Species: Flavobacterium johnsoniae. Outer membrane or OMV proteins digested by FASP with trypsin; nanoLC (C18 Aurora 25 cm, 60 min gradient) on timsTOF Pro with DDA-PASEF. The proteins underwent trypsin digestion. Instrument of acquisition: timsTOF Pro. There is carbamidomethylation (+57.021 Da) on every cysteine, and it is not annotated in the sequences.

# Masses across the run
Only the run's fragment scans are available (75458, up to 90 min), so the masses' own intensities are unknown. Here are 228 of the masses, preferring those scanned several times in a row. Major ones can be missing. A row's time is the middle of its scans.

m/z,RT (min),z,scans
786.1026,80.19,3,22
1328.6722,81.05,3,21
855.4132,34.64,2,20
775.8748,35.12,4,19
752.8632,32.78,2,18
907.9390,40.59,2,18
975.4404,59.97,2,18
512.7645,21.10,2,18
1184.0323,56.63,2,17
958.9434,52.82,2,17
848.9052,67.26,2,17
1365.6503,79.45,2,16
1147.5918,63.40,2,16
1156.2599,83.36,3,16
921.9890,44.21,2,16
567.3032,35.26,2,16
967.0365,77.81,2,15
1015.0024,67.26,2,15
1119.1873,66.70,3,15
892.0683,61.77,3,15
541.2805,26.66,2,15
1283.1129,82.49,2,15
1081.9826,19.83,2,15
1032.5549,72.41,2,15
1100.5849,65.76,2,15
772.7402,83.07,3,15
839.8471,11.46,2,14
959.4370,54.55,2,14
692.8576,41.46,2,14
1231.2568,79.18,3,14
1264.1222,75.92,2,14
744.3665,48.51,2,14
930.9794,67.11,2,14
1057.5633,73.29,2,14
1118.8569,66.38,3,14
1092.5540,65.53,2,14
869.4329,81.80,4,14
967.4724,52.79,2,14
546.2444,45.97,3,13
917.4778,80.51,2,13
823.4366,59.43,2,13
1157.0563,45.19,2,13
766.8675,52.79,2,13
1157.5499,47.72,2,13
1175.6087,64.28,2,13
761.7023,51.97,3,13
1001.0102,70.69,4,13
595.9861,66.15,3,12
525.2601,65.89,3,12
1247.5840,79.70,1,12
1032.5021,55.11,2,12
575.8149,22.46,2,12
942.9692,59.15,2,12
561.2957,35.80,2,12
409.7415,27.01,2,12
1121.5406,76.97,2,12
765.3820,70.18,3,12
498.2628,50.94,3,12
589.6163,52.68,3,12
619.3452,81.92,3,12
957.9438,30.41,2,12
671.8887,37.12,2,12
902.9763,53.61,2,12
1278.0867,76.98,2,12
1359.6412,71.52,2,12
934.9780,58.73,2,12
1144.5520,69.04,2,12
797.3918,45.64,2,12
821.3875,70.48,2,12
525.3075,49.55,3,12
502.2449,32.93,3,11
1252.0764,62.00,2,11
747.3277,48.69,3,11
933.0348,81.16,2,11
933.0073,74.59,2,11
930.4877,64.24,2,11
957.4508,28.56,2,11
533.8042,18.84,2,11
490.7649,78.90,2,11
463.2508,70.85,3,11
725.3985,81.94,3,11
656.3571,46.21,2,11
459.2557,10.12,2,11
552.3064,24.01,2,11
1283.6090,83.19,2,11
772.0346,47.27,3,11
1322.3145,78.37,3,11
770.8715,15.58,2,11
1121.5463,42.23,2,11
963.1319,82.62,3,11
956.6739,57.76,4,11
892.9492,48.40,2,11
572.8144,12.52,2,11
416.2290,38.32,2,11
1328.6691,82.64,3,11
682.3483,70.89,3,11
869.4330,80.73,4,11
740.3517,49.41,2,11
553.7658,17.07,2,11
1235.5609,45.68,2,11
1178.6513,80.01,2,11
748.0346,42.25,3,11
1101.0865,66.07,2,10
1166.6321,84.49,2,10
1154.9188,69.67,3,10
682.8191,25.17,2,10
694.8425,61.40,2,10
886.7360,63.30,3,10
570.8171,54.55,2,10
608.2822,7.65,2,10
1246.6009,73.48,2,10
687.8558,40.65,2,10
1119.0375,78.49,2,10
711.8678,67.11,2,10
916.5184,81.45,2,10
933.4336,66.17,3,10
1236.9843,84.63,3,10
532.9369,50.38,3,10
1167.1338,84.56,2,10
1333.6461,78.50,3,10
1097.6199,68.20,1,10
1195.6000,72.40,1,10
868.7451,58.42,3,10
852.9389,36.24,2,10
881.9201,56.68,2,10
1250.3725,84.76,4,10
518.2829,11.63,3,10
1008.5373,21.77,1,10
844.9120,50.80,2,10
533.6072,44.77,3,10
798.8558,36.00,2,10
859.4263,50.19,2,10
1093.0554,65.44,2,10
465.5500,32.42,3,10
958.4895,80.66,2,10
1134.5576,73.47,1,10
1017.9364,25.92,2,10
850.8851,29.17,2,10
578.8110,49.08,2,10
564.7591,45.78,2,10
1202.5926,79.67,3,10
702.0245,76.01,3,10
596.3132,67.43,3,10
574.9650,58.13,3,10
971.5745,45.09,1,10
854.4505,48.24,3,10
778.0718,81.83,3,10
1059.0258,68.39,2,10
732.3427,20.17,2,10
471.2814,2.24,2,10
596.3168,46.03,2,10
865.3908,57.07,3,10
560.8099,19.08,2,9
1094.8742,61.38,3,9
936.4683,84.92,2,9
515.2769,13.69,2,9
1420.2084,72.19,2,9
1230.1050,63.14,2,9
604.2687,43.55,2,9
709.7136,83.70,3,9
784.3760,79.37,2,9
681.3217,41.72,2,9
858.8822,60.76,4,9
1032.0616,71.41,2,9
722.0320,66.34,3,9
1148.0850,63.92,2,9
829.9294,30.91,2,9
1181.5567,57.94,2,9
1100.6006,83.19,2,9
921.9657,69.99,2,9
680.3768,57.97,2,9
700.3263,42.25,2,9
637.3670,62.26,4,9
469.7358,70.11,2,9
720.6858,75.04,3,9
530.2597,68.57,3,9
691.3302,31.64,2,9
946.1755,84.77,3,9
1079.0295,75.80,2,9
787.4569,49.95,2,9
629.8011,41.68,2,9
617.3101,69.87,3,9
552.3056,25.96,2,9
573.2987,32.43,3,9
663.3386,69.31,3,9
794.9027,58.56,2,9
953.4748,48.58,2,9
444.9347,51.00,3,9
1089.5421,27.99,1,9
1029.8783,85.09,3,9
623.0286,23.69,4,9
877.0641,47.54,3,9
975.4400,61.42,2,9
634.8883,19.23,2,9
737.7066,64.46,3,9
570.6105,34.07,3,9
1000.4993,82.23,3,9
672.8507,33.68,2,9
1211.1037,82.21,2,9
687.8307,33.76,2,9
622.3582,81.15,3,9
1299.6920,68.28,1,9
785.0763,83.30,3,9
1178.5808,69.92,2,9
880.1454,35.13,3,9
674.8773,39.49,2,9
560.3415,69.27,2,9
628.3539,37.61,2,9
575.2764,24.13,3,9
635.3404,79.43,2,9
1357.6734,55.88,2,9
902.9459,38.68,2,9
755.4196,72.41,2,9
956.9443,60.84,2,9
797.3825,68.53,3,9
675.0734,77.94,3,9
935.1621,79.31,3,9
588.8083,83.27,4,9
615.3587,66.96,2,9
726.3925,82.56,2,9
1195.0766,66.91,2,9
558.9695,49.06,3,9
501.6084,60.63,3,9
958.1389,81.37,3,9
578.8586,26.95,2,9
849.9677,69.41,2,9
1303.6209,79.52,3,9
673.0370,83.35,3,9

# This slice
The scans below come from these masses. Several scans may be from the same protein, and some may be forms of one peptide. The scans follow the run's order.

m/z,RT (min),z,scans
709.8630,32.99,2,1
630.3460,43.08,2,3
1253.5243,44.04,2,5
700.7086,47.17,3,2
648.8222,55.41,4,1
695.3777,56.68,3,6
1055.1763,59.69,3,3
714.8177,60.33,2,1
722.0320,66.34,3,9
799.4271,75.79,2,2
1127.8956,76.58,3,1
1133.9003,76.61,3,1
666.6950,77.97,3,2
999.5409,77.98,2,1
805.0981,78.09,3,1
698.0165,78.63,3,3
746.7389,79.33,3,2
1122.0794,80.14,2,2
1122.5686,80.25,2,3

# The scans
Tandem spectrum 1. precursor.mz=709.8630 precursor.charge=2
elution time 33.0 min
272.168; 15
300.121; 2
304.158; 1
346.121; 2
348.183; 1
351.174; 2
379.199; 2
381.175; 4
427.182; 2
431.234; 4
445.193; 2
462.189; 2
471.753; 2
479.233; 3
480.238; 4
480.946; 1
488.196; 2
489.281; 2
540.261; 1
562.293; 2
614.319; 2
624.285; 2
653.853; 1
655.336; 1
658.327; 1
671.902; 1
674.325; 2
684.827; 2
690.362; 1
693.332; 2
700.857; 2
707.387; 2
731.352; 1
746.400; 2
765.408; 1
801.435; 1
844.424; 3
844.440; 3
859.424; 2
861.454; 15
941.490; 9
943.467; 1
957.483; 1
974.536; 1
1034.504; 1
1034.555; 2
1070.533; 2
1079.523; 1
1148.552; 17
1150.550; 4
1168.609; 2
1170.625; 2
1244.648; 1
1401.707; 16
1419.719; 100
Marked peaks: y2 = 304.158 | y5 = 707.387 | y7 = 861.454 | y7++ = 431.234 | y8 = 974.536 | b3 = 346.121 | b4 = 445.193 | b6 = 655.336 | y4-NH3 = 562.293 | y5-NH3 = 690.362 | y6-H2O = 746.400 | y7-NH3 = 844.424 | b4-H2O = 427.182 | b5-H2O = 540.261 | prec-H2O++ = 700.857
Plausible peptides:
1. EESVLPGQKFER (99%)
From: SusC-like TonB-dependent receptor (Fjoh_3882, A5FD25)
Probably mixed in: NHVQPIGMGVDPR [z=2] - b3 = 351.174 | b4 = 479.233 | y6 = 674.325 | y7 = 731.352 | y9 = 941.490 | b11 = 1148.552 | y11 = 1168.609

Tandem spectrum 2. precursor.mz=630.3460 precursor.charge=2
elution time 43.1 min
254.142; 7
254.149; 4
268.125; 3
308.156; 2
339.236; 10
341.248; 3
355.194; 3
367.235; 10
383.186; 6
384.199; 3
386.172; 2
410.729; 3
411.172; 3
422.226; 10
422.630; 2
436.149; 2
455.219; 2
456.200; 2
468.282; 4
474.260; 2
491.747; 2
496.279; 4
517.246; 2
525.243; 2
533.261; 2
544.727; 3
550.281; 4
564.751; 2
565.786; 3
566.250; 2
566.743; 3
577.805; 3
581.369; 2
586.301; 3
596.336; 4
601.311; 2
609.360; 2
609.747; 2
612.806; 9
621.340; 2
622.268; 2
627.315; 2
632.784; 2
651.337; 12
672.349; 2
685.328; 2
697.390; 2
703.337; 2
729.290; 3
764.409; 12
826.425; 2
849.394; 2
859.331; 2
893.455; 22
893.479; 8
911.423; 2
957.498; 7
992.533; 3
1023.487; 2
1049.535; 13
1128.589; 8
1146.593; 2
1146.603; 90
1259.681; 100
Marked peaks: y4 = 422.226 | y5 = 550.281 | y6 = 651.337 | y7 = 764.409 | y8 = 893.455 | y9 = 992.533 | y10 = 1049.535 | y11 = 1146.603 | b4 = 367.235 | b5 = 496.279 | b6 = 609.360 | y5-NH3 = 533.261 | y11-H2O = 1128.589 | a5 = 468.282 | a6 = 581.369 | prec-H2O++ = 621.340 | prec = 1259.681 | internal-PGV = 254.149
Plausible peptides:
1. LPGVELTQTSSK (99%)
From: SusC-like TonB-dependent receptor (Fjoh_3882, A5FD25)

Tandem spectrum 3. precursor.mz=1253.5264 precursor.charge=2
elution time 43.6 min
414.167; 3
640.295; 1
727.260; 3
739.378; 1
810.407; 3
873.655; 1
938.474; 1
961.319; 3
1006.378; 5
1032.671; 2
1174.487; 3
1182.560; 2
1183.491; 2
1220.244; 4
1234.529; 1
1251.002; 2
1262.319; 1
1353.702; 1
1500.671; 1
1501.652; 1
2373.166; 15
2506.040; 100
Marked peaks: y5 = 640.295 | y6 = 739.378 | y7 = 810.407 | y8 = 938.474 | y13 = 1500.671 | y21++ = 1174.487 | b10 = 1006.378 | prec = 2506.040
Plausible peptides:
1. ASGM(ox)DPETNSFGDENQAVSSYQR (90%)
From: SusC-like TonB-dependent receptor (Fjoh_3882, A5FD25)

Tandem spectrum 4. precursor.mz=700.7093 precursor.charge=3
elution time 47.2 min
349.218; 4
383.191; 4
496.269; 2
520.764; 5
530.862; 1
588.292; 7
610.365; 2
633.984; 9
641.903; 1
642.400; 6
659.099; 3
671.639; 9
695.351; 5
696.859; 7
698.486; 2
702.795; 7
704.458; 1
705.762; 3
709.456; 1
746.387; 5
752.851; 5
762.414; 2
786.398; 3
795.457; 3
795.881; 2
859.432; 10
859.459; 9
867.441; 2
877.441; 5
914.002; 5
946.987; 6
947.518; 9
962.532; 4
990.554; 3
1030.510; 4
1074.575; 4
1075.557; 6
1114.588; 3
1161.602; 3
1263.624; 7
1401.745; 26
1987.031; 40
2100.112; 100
Marked peaks: y8 = 859.432 | y10 = 1074.575 | y11 = 1161.602 | y14++ = 746.387 | y16++ = 867.441 | y19 = 1987.031 | b5 = 496.269 | b4-H2O = 349.218 | prec = 2100.112 | internal-PGVE = 383.191
Plausible peptides:
1. LPGVELTQTSSKPGAAM(ox)QIR (90%)
From: SusC-like TonB-dependent receptor (Fjoh_3882, A5FD25)

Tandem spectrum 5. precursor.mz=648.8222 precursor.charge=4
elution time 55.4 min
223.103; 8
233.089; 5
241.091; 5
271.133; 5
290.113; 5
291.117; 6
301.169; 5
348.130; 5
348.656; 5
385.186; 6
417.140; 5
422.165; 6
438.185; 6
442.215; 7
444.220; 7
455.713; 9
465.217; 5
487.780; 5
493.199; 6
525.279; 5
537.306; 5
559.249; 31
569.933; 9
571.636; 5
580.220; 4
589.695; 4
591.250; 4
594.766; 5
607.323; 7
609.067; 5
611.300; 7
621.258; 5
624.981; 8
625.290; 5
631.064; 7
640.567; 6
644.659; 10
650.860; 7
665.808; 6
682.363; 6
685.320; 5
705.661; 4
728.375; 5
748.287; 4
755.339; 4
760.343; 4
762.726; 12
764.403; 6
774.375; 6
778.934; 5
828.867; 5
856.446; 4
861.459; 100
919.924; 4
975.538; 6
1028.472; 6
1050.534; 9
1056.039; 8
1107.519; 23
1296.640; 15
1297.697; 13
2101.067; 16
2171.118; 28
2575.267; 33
Marked peaks: y6 = 764.403 | y7 = 861.459 | y8++ = 487.780 | y9++ = 537.306 | y15+++ = 624.981 | y18++ = 1050.534 | y19 = 2171.118 | b4 = 422.165 | b5 = 493.199 | b14++ = 760.343 | b3-H2O = 290.113 | prec++ = 1296.640
Plausible peptides:
1. GSYNAGLGYYKEESVLPGQKFER (90%)
From: SusC-like TonB-dependent receptor (Fjoh_3882, A5FD25)

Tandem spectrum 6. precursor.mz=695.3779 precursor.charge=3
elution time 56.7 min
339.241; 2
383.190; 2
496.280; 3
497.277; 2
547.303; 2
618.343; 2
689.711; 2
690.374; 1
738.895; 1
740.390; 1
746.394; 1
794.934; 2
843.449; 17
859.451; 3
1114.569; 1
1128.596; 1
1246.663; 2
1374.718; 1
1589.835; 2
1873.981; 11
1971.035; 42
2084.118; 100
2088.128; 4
Relative to scan 4, the neutral mass is about 15.99 Da lighter. The peaks in common include scan 4's b5. Shifted by that mass, divided by the ion's charge: scan 4's y8 to 843.449, y16++ to 859.451, y19 to 1971.035.
Marked peaks: y4 = 547.303 | y5 = 618.343 | y7 = 746.394 | y8 = 843.449 | y12 = 1246.663 | y13 = 1374.718 | y15++ = 794.934 | y16++ = 859.451 | y18 = 1873.981 | y19 = 1971.035 | b5 = 496.280 | y11-NH3 = 1128.596 | prec-NH3+++ = 689.711 | prec = 2084.118
Plausible peptides:
1. LPGVELTQTSSKPGAAMQIR (99%)
From: SusC-like TonB-dependent receptor (Fjoh_3882, A5FD25)

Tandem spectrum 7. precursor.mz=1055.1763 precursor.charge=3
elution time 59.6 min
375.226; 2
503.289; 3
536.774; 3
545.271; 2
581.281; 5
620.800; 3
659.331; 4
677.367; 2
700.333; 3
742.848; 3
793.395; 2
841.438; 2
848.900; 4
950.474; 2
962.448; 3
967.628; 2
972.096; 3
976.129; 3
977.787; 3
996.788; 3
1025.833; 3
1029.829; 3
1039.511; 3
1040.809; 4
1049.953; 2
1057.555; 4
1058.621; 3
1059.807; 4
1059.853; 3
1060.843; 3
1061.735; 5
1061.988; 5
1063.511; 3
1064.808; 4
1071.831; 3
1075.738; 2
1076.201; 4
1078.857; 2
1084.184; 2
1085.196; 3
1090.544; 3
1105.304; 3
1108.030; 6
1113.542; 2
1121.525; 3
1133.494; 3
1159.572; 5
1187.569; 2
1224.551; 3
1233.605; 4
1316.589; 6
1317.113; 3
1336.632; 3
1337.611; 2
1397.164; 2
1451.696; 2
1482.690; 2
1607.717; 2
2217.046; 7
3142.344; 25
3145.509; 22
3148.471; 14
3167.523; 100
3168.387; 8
Marked peaks: y4 = 503.289 | y6 = 677.367 | y11++ = 620.800 | b6 = 700.333 | b10++ = 581.281 | b12++ = 659.331 | b17++ = 962.448 | b19++ = 1108.030 | b26++ = 1451.696 | b5-H2O = 545.271
Plausible peptides:
1. TFADKHTVNFVGLYSNEQYTGNSSQISR (90%)
From: SusC-like TonB-dependent receptor (Fjoh_3882, A5FD25)

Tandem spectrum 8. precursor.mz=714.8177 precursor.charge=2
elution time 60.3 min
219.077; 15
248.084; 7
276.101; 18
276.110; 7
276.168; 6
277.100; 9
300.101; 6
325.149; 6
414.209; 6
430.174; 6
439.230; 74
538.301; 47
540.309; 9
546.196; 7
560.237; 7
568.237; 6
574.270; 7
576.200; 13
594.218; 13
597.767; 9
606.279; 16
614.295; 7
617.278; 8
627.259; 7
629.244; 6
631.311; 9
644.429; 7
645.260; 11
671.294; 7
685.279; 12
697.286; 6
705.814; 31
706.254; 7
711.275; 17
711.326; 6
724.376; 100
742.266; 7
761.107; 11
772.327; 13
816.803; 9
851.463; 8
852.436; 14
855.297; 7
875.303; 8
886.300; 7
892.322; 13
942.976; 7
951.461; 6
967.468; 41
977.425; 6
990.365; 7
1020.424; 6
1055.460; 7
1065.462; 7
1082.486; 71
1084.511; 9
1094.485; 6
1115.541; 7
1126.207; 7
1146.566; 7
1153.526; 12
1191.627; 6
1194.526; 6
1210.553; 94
Marked peaks: y2 = 276.168 | y3 = 439.230 | y4 = 538.301 | y5 = 724.376 | y6 = 852.436 | y7 = 967.468 | y8 = 1082.486 | y9 = 1153.526 | y10 = 1210.553 | y11++ = 671.294 | b2 = 219.077 | b3 = 276.101 | y8-NH3 = 1065.462 | prec-H2O++ = 705.814 | internal-DQW = 430.174
Plausible peptides:
1. SMGADDQWVYTR (99%)
From: SusC-like TonB-dependent receptor (Fjoh_3882, A5FD25)

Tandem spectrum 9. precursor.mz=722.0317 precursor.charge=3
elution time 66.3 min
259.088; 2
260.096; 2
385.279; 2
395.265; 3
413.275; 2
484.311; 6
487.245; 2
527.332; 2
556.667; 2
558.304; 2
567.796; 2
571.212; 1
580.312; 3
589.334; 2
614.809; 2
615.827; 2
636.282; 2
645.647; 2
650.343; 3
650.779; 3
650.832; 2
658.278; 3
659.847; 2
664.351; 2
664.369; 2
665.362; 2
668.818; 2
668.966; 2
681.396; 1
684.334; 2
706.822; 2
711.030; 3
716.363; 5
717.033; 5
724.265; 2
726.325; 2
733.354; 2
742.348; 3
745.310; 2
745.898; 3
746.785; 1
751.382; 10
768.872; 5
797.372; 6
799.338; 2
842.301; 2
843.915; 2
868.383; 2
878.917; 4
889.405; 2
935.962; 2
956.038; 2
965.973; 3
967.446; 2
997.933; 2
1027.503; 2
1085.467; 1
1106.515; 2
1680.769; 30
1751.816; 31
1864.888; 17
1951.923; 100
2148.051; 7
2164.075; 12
Marked peaks: y5 = 664.351 | y6 = 751.382 | y11++ = 668.818 | y12++ = 733.354 | y13++ = 768.872 | y14++ = 797.372 | y15 = 1680.769 | y16 = 1751.816 | y17 = 1864.888 | y18 = 1951.923 | y19+++ = 684.334 | b4 = 413.275 | b5 = 484.311 | b12++ = 614.809 | b13++ = 650.343 | b16++ = 843.915 | y18-H2O++ = 967.446 | b4-H2O = 395.265 | b8-H2O = 681.396 | b15-NH3++ = 742.348 | a4 = 385.279 | prec-NH3+++ = 716.363 | prec = 2164.075
Plausible peptides:
1. LVSLASGAERDEANSWFVGR (99%)
From: SusC-like TonB-dependent receptor (Fjoh_3882, A5FD25)

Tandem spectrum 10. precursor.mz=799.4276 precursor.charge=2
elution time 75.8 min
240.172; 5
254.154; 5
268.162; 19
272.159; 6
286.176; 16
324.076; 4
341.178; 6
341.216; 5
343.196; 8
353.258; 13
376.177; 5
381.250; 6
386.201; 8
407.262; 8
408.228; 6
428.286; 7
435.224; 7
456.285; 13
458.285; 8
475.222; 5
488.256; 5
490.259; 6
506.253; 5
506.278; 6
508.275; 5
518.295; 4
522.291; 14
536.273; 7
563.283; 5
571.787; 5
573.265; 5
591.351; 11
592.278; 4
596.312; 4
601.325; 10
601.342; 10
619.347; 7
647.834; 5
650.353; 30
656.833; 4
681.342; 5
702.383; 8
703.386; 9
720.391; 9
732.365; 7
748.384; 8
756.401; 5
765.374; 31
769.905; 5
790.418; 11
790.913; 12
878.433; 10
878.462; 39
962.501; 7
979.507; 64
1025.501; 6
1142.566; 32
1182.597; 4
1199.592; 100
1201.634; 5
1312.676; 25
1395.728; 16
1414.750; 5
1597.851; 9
Marked peaks: y3 = 407.262 | y4 = 522.291 | y5 = 650.353 | y6 = 765.374 | y7 = 878.462 | y8 = 979.507 | y8++ = 490.259 | y9 = 1142.566 | y9++ = 571.787 | y10 = 1199.592 | y11 = 1312.676 | y11++ = 656.833 | b3 = 286.176 | b5 = 456.285 | b6 = 619.347 | b7 = 720.391 | y9-NH3++ = 563.283 | y11-H2O++ = 647.834 | y12-H2O = 1395.728 | b3-H2O = 268.162 | b4-H2O = 381.250 | b6-H2O = 601.342 | b7-H2O = 702.383 | a5 = 428.286 | a6 = 591.351 | prec-H2O++ = 790.418 | prec-NH3++ = 790.913 | prec = 1597.851 | internal-TLG = 272.159 | internal-TLGY = 435.224
Plausible peptides:
1. ALTLGYTLDQDFIK (99%)
From: SusC-like TonB-dependent receptor (Fjoh_3882, A5FD25)

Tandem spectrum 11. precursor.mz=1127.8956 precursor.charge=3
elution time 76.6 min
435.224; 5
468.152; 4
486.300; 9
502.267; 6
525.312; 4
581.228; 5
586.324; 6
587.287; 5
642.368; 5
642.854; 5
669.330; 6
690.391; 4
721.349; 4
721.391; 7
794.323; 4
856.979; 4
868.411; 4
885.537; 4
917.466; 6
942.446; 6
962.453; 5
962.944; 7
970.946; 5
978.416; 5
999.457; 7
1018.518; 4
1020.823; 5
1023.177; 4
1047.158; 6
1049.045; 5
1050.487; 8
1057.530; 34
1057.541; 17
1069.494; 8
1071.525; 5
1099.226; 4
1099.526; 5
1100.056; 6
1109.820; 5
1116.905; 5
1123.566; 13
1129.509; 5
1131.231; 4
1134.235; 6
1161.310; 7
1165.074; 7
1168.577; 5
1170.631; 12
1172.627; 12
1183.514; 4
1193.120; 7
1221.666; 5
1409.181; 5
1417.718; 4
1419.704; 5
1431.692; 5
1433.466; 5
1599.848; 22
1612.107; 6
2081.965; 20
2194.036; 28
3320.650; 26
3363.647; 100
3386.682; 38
Marked peaks: y8 = 917.466 | y10 = 1057.541 | y11 = 1170.631 | y12++ = 642.368 | y14++ = 721.391 | y16 = 1599.848 | y17++ = 856.979 | y28++ = 1431.692 | b7 = 721.349 | b10 = 1069.494 | b11 = 1168.577 | b5-H2O = 502.267 | b21-NH3 = 2081.965 | b22-H2O = 2194.036 | internal-YAVT = 435.224
Plausible peptides:
1. IGFTTNSNYAVTNGDNIGTGTILGT(-h2o)SPLANPYR (20%)
2. IGFTTNSNYAVTNGDNIGTGTILGTS(-h2o)PLANPYR (15%)
3. other (65%)
These differ only in where the modification sits.
From: SusC-like TonB-dependent receptor (Fjoh_3882, A5FD25), if the peptide is right

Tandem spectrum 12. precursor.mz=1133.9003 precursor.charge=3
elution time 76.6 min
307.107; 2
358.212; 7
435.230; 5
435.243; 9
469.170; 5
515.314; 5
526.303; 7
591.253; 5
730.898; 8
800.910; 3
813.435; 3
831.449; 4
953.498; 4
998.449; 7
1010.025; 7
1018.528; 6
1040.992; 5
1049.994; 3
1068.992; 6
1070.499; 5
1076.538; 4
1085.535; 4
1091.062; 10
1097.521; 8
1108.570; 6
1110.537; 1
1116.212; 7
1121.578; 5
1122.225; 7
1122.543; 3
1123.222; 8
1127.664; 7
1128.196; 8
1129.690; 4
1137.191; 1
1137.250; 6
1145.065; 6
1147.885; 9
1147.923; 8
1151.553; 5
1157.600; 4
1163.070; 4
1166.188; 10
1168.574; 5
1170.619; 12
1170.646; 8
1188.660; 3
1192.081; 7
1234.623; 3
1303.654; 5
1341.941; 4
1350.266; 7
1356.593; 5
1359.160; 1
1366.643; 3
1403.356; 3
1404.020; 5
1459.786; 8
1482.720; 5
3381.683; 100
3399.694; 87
Marked peaks: y3 = 435.230 | y9 = 1018.528 | y11 = 1188.660 | y14 = 1459.786 | b9 = 998.449 | b11 = 1168.574 | y7-NH3 = 813.435 | y11-H2O = 1170.619 | y16-NH3++ = 800.910 | y23-NH3++ = 1157.600 | y29-NH3++ = 1482.720 | b11-NH3 = 1151.553 | b13-NH3 = 1366.643
Plausible peptides:
1. IGFTTNSNYAVTNGDNIGTGTILGTSPLANPYR (60%)
2. other (40%)
From: SusC-like TonB-dependent receptor (Fjoh_3882, A5FD25), if the peptide is right

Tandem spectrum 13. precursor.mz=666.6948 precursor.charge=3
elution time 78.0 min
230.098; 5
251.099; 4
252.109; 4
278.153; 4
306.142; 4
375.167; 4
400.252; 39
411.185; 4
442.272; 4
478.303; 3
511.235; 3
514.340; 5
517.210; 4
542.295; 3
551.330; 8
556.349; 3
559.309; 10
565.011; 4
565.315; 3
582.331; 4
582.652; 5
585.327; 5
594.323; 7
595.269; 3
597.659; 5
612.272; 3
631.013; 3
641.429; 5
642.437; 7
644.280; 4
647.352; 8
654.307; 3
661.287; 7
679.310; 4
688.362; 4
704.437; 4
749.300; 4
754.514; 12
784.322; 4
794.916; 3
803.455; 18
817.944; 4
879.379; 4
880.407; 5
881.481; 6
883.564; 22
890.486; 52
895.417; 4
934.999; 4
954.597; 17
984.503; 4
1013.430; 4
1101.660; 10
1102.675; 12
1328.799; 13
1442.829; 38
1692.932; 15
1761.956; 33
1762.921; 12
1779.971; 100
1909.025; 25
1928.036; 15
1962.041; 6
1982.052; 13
Marked peaks: y4 = 400.252 | y6 = 641.429 | y7 = 754.514 | y8 = 883.564 | y9 = 954.597 | y10 = 1101.660 | y10++ = 551.330 | y12 = 1328.799 | y13 = 1442.829 | y14++ = 803.455 | y15 = 1692.932 | y16 = 1779.971 | y16++ = 890.486 | b3 = 306.142 | b7 = 784.322 | y16-H2O = 1761.956 | y16-NH3 = 1762.921 | y16-H2O++ = 881.481 | y17-H2O = 1909.025 | b4-H2O = 375.167 | b8-H2O = 879.379 | a3 = 278.153 | internal-SY = 251.099
Plausible peptides:
1. AFSSYNNIFAELKIPGVK (99%)
From: SusC-like TonB-dependent receptor (Fjoh_3882, A5FD25)

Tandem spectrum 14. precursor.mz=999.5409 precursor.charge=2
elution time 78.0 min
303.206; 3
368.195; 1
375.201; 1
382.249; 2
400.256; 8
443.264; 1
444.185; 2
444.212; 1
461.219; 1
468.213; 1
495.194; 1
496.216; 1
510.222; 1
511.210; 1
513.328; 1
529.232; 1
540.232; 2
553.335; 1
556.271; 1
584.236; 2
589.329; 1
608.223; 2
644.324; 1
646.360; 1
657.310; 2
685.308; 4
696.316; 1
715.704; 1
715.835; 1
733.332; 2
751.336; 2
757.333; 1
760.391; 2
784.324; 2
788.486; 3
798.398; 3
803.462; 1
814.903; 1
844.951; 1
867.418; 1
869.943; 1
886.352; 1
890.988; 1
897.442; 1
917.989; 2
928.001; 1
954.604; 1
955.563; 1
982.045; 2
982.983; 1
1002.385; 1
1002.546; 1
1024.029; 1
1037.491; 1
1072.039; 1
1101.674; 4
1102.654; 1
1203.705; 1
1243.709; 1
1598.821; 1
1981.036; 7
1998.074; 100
The same neutral mass as scan 13, in a different charge state and at about the same time. Shared peaks include scan 13's b7, y4, y9, y10 and y14++.
Marked peaks: y3 = 303.206 | y4 = 400.256 | y9 = 954.604 | y10 = 1101.674 | y14++ = 803.462 | b7 = 784.324 | b14 = 1598.821 | y4-H2O = 382.249 | b17-NH3++ = 917.989 | prec = 1998.074
Plausible peptides:
1. AFSSYNNIFAELKIPGVK (90%)
From: SusC-like TonB-dependent receptor (Fjoh_3882, A5FD25)

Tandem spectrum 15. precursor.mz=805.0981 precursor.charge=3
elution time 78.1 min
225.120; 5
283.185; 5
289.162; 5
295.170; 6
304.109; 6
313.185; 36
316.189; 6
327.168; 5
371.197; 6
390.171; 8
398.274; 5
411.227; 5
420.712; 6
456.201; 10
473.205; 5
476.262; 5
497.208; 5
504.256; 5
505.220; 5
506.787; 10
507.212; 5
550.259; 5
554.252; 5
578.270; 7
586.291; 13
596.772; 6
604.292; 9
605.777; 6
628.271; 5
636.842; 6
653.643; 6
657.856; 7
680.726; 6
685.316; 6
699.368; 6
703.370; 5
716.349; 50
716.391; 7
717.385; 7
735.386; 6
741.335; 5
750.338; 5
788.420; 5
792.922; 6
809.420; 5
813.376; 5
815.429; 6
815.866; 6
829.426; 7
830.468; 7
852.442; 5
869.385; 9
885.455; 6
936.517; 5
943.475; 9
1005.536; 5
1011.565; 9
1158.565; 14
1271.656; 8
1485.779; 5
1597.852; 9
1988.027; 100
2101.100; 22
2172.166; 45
Marked peaks: y6 = 716.349 | y7 = 829.426 | y8 = 943.475 | y10 = 1158.565 | y11 = 1271.656 | y13 = 1485.779 | y17 = 1988.027 | y18 = 2101.100 | y19 = 2172.166 | b3 = 313.185 | b7 = 815.429 | b2-NH3 = 225.120 | internal-PYEITL = 717.385
Plausible peptides:
1. IQALPYEITLITNNLPSGYHR (99%)
From: Argininosuccinate lyase (argH, A0A1J7BQQ0)

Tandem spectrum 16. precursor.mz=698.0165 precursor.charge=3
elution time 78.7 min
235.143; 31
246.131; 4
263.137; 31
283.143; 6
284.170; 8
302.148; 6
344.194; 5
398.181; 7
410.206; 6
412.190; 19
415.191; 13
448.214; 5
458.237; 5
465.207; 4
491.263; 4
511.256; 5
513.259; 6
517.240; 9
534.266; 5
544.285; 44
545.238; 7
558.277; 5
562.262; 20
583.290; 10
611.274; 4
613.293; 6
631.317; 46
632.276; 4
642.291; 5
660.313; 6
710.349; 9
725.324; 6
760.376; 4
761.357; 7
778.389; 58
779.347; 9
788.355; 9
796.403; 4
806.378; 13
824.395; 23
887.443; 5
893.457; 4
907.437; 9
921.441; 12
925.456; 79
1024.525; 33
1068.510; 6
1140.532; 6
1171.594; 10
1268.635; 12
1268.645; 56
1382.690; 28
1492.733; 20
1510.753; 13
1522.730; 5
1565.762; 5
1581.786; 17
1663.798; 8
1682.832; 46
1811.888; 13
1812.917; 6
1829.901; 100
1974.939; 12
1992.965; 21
Marked peaks: y2 = 284.170 | y4 = 544.285 | y5 = 631.317 | y6 = 778.389 | y7 = 925.456 | y8 = 1024.525 | y9 = 1171.594 | y10 = 1268.645 | y11 = 1382.690 | y12 = 1510.753 | y13 = 1581.786 | y14 = 1682.832 | y15 = 1829.901 | y16 = 1992.965 | b2 = 263.137 | b3 = 410.206 | b4 = 511.256 | b6 = 710.349 | b7 = 824.395 | b8 = 921.441 | b9 = 1068.510 | y6-H2O = 760.376 | y6-NH3 = 761.357 | y7-H2O = 907.437 | y12-H2O = 1492.733 | y15-H2O = 1811.888 | y16-H2O = 1974.939 | b7-H2O = 806.378 | a2 = 235.143 | a7 = 796.403 | a8 = 893.457 | internal-PFV = 344.194 | internal-PYH = 398.181 | internal-YFT = 412.190 | internal-TAQN = 415.191 | internal-NPFV = 458.237 | internal-PFVF = 491.263
Plausible peptides:
1. VYFTAQNPFVFFSPYHK (99%)
From: SusC-like TonB-dependent receptor (Fjoh_3882, A5FD25)

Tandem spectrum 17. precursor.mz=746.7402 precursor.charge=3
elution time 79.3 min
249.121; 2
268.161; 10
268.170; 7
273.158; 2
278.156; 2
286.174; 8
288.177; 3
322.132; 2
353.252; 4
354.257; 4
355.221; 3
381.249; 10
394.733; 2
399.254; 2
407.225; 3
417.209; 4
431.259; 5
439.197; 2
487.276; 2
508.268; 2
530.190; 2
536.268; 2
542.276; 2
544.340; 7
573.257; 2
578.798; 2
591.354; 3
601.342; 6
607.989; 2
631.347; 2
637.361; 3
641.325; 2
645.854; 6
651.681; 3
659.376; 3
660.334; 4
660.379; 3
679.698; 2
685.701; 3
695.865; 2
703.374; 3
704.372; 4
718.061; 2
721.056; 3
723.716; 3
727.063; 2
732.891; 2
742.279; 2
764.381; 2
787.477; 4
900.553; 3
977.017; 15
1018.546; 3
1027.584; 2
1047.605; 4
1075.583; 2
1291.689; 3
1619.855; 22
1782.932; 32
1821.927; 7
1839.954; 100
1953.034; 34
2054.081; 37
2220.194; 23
Compared with scan 10, this peptide measures about 640.36 Da heavier. Shared peaks include scan 10's b3. Moved by the same mass: scan 10's y3 to 1047.605 (y9 here), y8 to 1619.855 (y14 here), y9 to 1782.932 (y15 here), y10 to 1839.954 (y16 here), y11 to 1953.034 (y17 here).
Marked peaks: y4 = 431.259 | y5 = 544.340 | y6 = 659.376 | y7 = 787.477 | y8 = 900.553 | y9 = 1047.605 | y11++ = 645.854 | y12++ = 703.374 | y14 = 1619.855 | y15 = 1782.932 | y16 = 1839.954 | y17 = 1953.034 | y17++ = 977.017 | y17+++ = 651.681 | y18 = 2054.081 | b3 = 286.174 | b4 = 399.254 | y16-H2O = 1821.927 | y18-H2O++ = 1018.546 | y19-NH3++ = 1075.583 | b3-H2O = 268.161 | b4-H2O = 381.249 | b6-H2O = 601.342
Plausible peptides:
1. ALTLGYTLDQDFIKDLGINK (99%)
From: SusC-like TonB-dependent receptor (Fjoh_3882, A5FD25)

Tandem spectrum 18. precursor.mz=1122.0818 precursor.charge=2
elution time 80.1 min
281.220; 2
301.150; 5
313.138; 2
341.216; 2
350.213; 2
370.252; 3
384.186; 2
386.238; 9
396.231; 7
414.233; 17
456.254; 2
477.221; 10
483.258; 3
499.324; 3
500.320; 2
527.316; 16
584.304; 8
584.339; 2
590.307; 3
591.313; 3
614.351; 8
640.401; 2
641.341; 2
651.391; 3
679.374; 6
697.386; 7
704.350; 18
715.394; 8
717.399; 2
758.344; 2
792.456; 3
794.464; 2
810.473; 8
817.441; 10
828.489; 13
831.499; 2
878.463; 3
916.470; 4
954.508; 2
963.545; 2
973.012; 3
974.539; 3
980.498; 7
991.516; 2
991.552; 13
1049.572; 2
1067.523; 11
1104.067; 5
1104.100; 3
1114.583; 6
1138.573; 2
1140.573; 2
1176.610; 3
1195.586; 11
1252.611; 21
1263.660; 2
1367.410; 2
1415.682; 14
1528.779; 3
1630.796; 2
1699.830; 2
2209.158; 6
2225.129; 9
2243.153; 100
Marked peaks: y4 = 477.221 | y5 = 590.307 | y6 = 704.350 | y7 = 817.441 | y8 = 980.498 | y9 = 1067.523 | y10 = 1138.573 | y11 = 1195.586 | y12 = 1252.611 | y13 = 1415.682 | y14 = 1528.779 | b4 = 301.150 | b5 = 414.233 | b6 = 527.316 | b7 = 614.351 | b8 = 715.394 | b9 = 828.489 | b10 = 991.552 | b13 = 1176.610 | b14 = 1263.660 | y16-NH3 = 1699.830 | b5-H2O = 396.231 | b8-H2O = 697.386 | b9-H2O = 810.473 | a5 = 386.238 | a6 = 499.324 | a10 = 963.545 | prec = 2243.153 | internal-LNL = 341.216
Plausible peptides:
1. SGGVLISTLYGGASYLNLMNGR (99%)
From: SusC-like TonB-dependent receptor (Fjoh_3882, A5FD25)

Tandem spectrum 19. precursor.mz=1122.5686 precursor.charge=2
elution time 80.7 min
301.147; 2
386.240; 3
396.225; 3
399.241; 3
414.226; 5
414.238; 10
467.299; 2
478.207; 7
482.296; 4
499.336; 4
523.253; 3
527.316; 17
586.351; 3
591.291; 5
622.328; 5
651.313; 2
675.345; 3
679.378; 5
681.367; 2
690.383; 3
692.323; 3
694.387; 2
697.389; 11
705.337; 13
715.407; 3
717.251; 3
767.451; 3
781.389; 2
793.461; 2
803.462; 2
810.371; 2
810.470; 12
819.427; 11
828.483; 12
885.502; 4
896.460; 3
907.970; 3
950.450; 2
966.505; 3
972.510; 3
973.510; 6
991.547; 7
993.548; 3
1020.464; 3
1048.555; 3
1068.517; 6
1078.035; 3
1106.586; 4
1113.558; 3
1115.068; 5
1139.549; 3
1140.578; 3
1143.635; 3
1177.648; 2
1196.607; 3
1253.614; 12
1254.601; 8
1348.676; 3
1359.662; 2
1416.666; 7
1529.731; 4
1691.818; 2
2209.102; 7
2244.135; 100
Against scan 18, this peptide measures about 0.97 Da heavier. Shared peaks include scan 18's b4, b5, b6, b8, b9 and b10. Shifted by that mass: that scan's y4 to 478.207, y5 to 591.291, y6 to 705.337, y9 to 1068.517, y10 to 1139.549.
Marked peaks: y4 = 478.207 | y5 = 591.291 | y6 = 705.337 | y9 = 1068.517 | y10 = 1139.549 | y12 = 1253.614 | y13 = 1416.666 | y14 = 1529.731 | y18++ = 972.510 | b4 = 301.147 | b5 = 414.238 | b6 = 527.316 | b8 = 715.407 | b9 = 828.483 | b10 = 991.547 | b11 = 1048.555 | b5-H2O = 396.225 | b8-H2O = 697.389 | b9-H2O = 810.470 | a5 = 386.240 | prec-H2O++ = 1113.558 | prec = 2244.135
Plausible peptides:
1. SGGVLISTLYGGASYLNLMN(deam)GR (90%)
From: SusC-like TonB-dependent receptor (Fjoh_3882, A5FD25)

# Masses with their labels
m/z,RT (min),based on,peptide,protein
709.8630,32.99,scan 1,EESVLPGQKFER,SusC-like TonB-dependent receptor (A5FD25)
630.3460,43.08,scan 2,LPGVELTQTSSK,SusC-like TonB-dependent receptor (A5FD25)
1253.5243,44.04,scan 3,ASGM(ox)DPETNSFGDENQAVSSYQR,SusC-like TonB-dependent receptor (A5FD25)
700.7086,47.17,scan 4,LPGVELTQTSSKPGAAM(ox)QIR,SusC-like TonB-dependent receptor (A5FD25)
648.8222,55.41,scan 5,GSYNAGLGYYKEESVLPGQKFER,SusC-like TonB-dependent receptor (A5FD25)
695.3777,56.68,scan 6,LPGVELTQTSSKPGAAMQIR,SusC-like TonB-dependent receptor (A5FD25)
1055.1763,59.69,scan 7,TFADKHTVNFVGLYSNEQYTGNSSQISR,SusC-like TonB-dependent receptor (A5FD25)
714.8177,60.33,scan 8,SMGADDQWVYTR,SusC-like TonB-dependent receptor (A5FD25)
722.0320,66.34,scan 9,LVSLASGAERDEANSWFVGR,SusC-like TonB-dependent receptor (A5FD25)
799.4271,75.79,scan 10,ALTLGYTLDQDFIK,SusC-like TonB-dependent receptor (A5FD25)
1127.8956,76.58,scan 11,IGFTTNSNYAVTNGDNIGTGTILGT(-h2o)SPLANPYR (only a guess),"SusC-like TonB-dependent receptor (A5FD25), if the peptide is right"
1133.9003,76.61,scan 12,IGFTTNSNYAVTNGDNIGTGTILGTSPLANPYR (uncertain),"SusC-like TonB-dependent receptor (A5FD25), if the peptide is right"
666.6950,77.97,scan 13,AFSSYNNIFAELKIPGVK,SusC-like TonB-dependent receptor (A5FD25)
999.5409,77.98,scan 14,AFSSYNNIFAELKIPGVK,SusC-like TonB-dependent receptor (A5FD25)
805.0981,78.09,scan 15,IQALPYEITLITNNLPSGYHR,argH
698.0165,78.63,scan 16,VYFTAQNPFVFFSPYHK,SusC-like TonB-dependent receptor (A5FD25)
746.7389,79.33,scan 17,ALTLGYTLDQDFIKDLGINK,SusC-like TonB-dependent receptor (A5FD25)
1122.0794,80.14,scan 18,SGGVLISTLYGGASYLNLMNGR,SusC-like TonB-dependent receptor (A5FD25)
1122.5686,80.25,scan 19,SGGVLISTLYGGASYLNLMN(deam)GR,SusC-like TonB-dependent receptor (A5FD25)

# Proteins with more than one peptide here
- Scans 1, 2, 3, 4, 5, 6, 7, 8, 9, 10, 13, 14, 16, 17, 18 and 19: 13 peptides of SusC-like TonB-dependent receptor (Fjoh_3882, A5FD25). These scans cover residues 153-172, 316-338, 397-408, 424-441, 498-525, 762-781, 877-898, 946-965 and 968-1007 of its 1030 residues. Scans 11 and 12 may belong here too.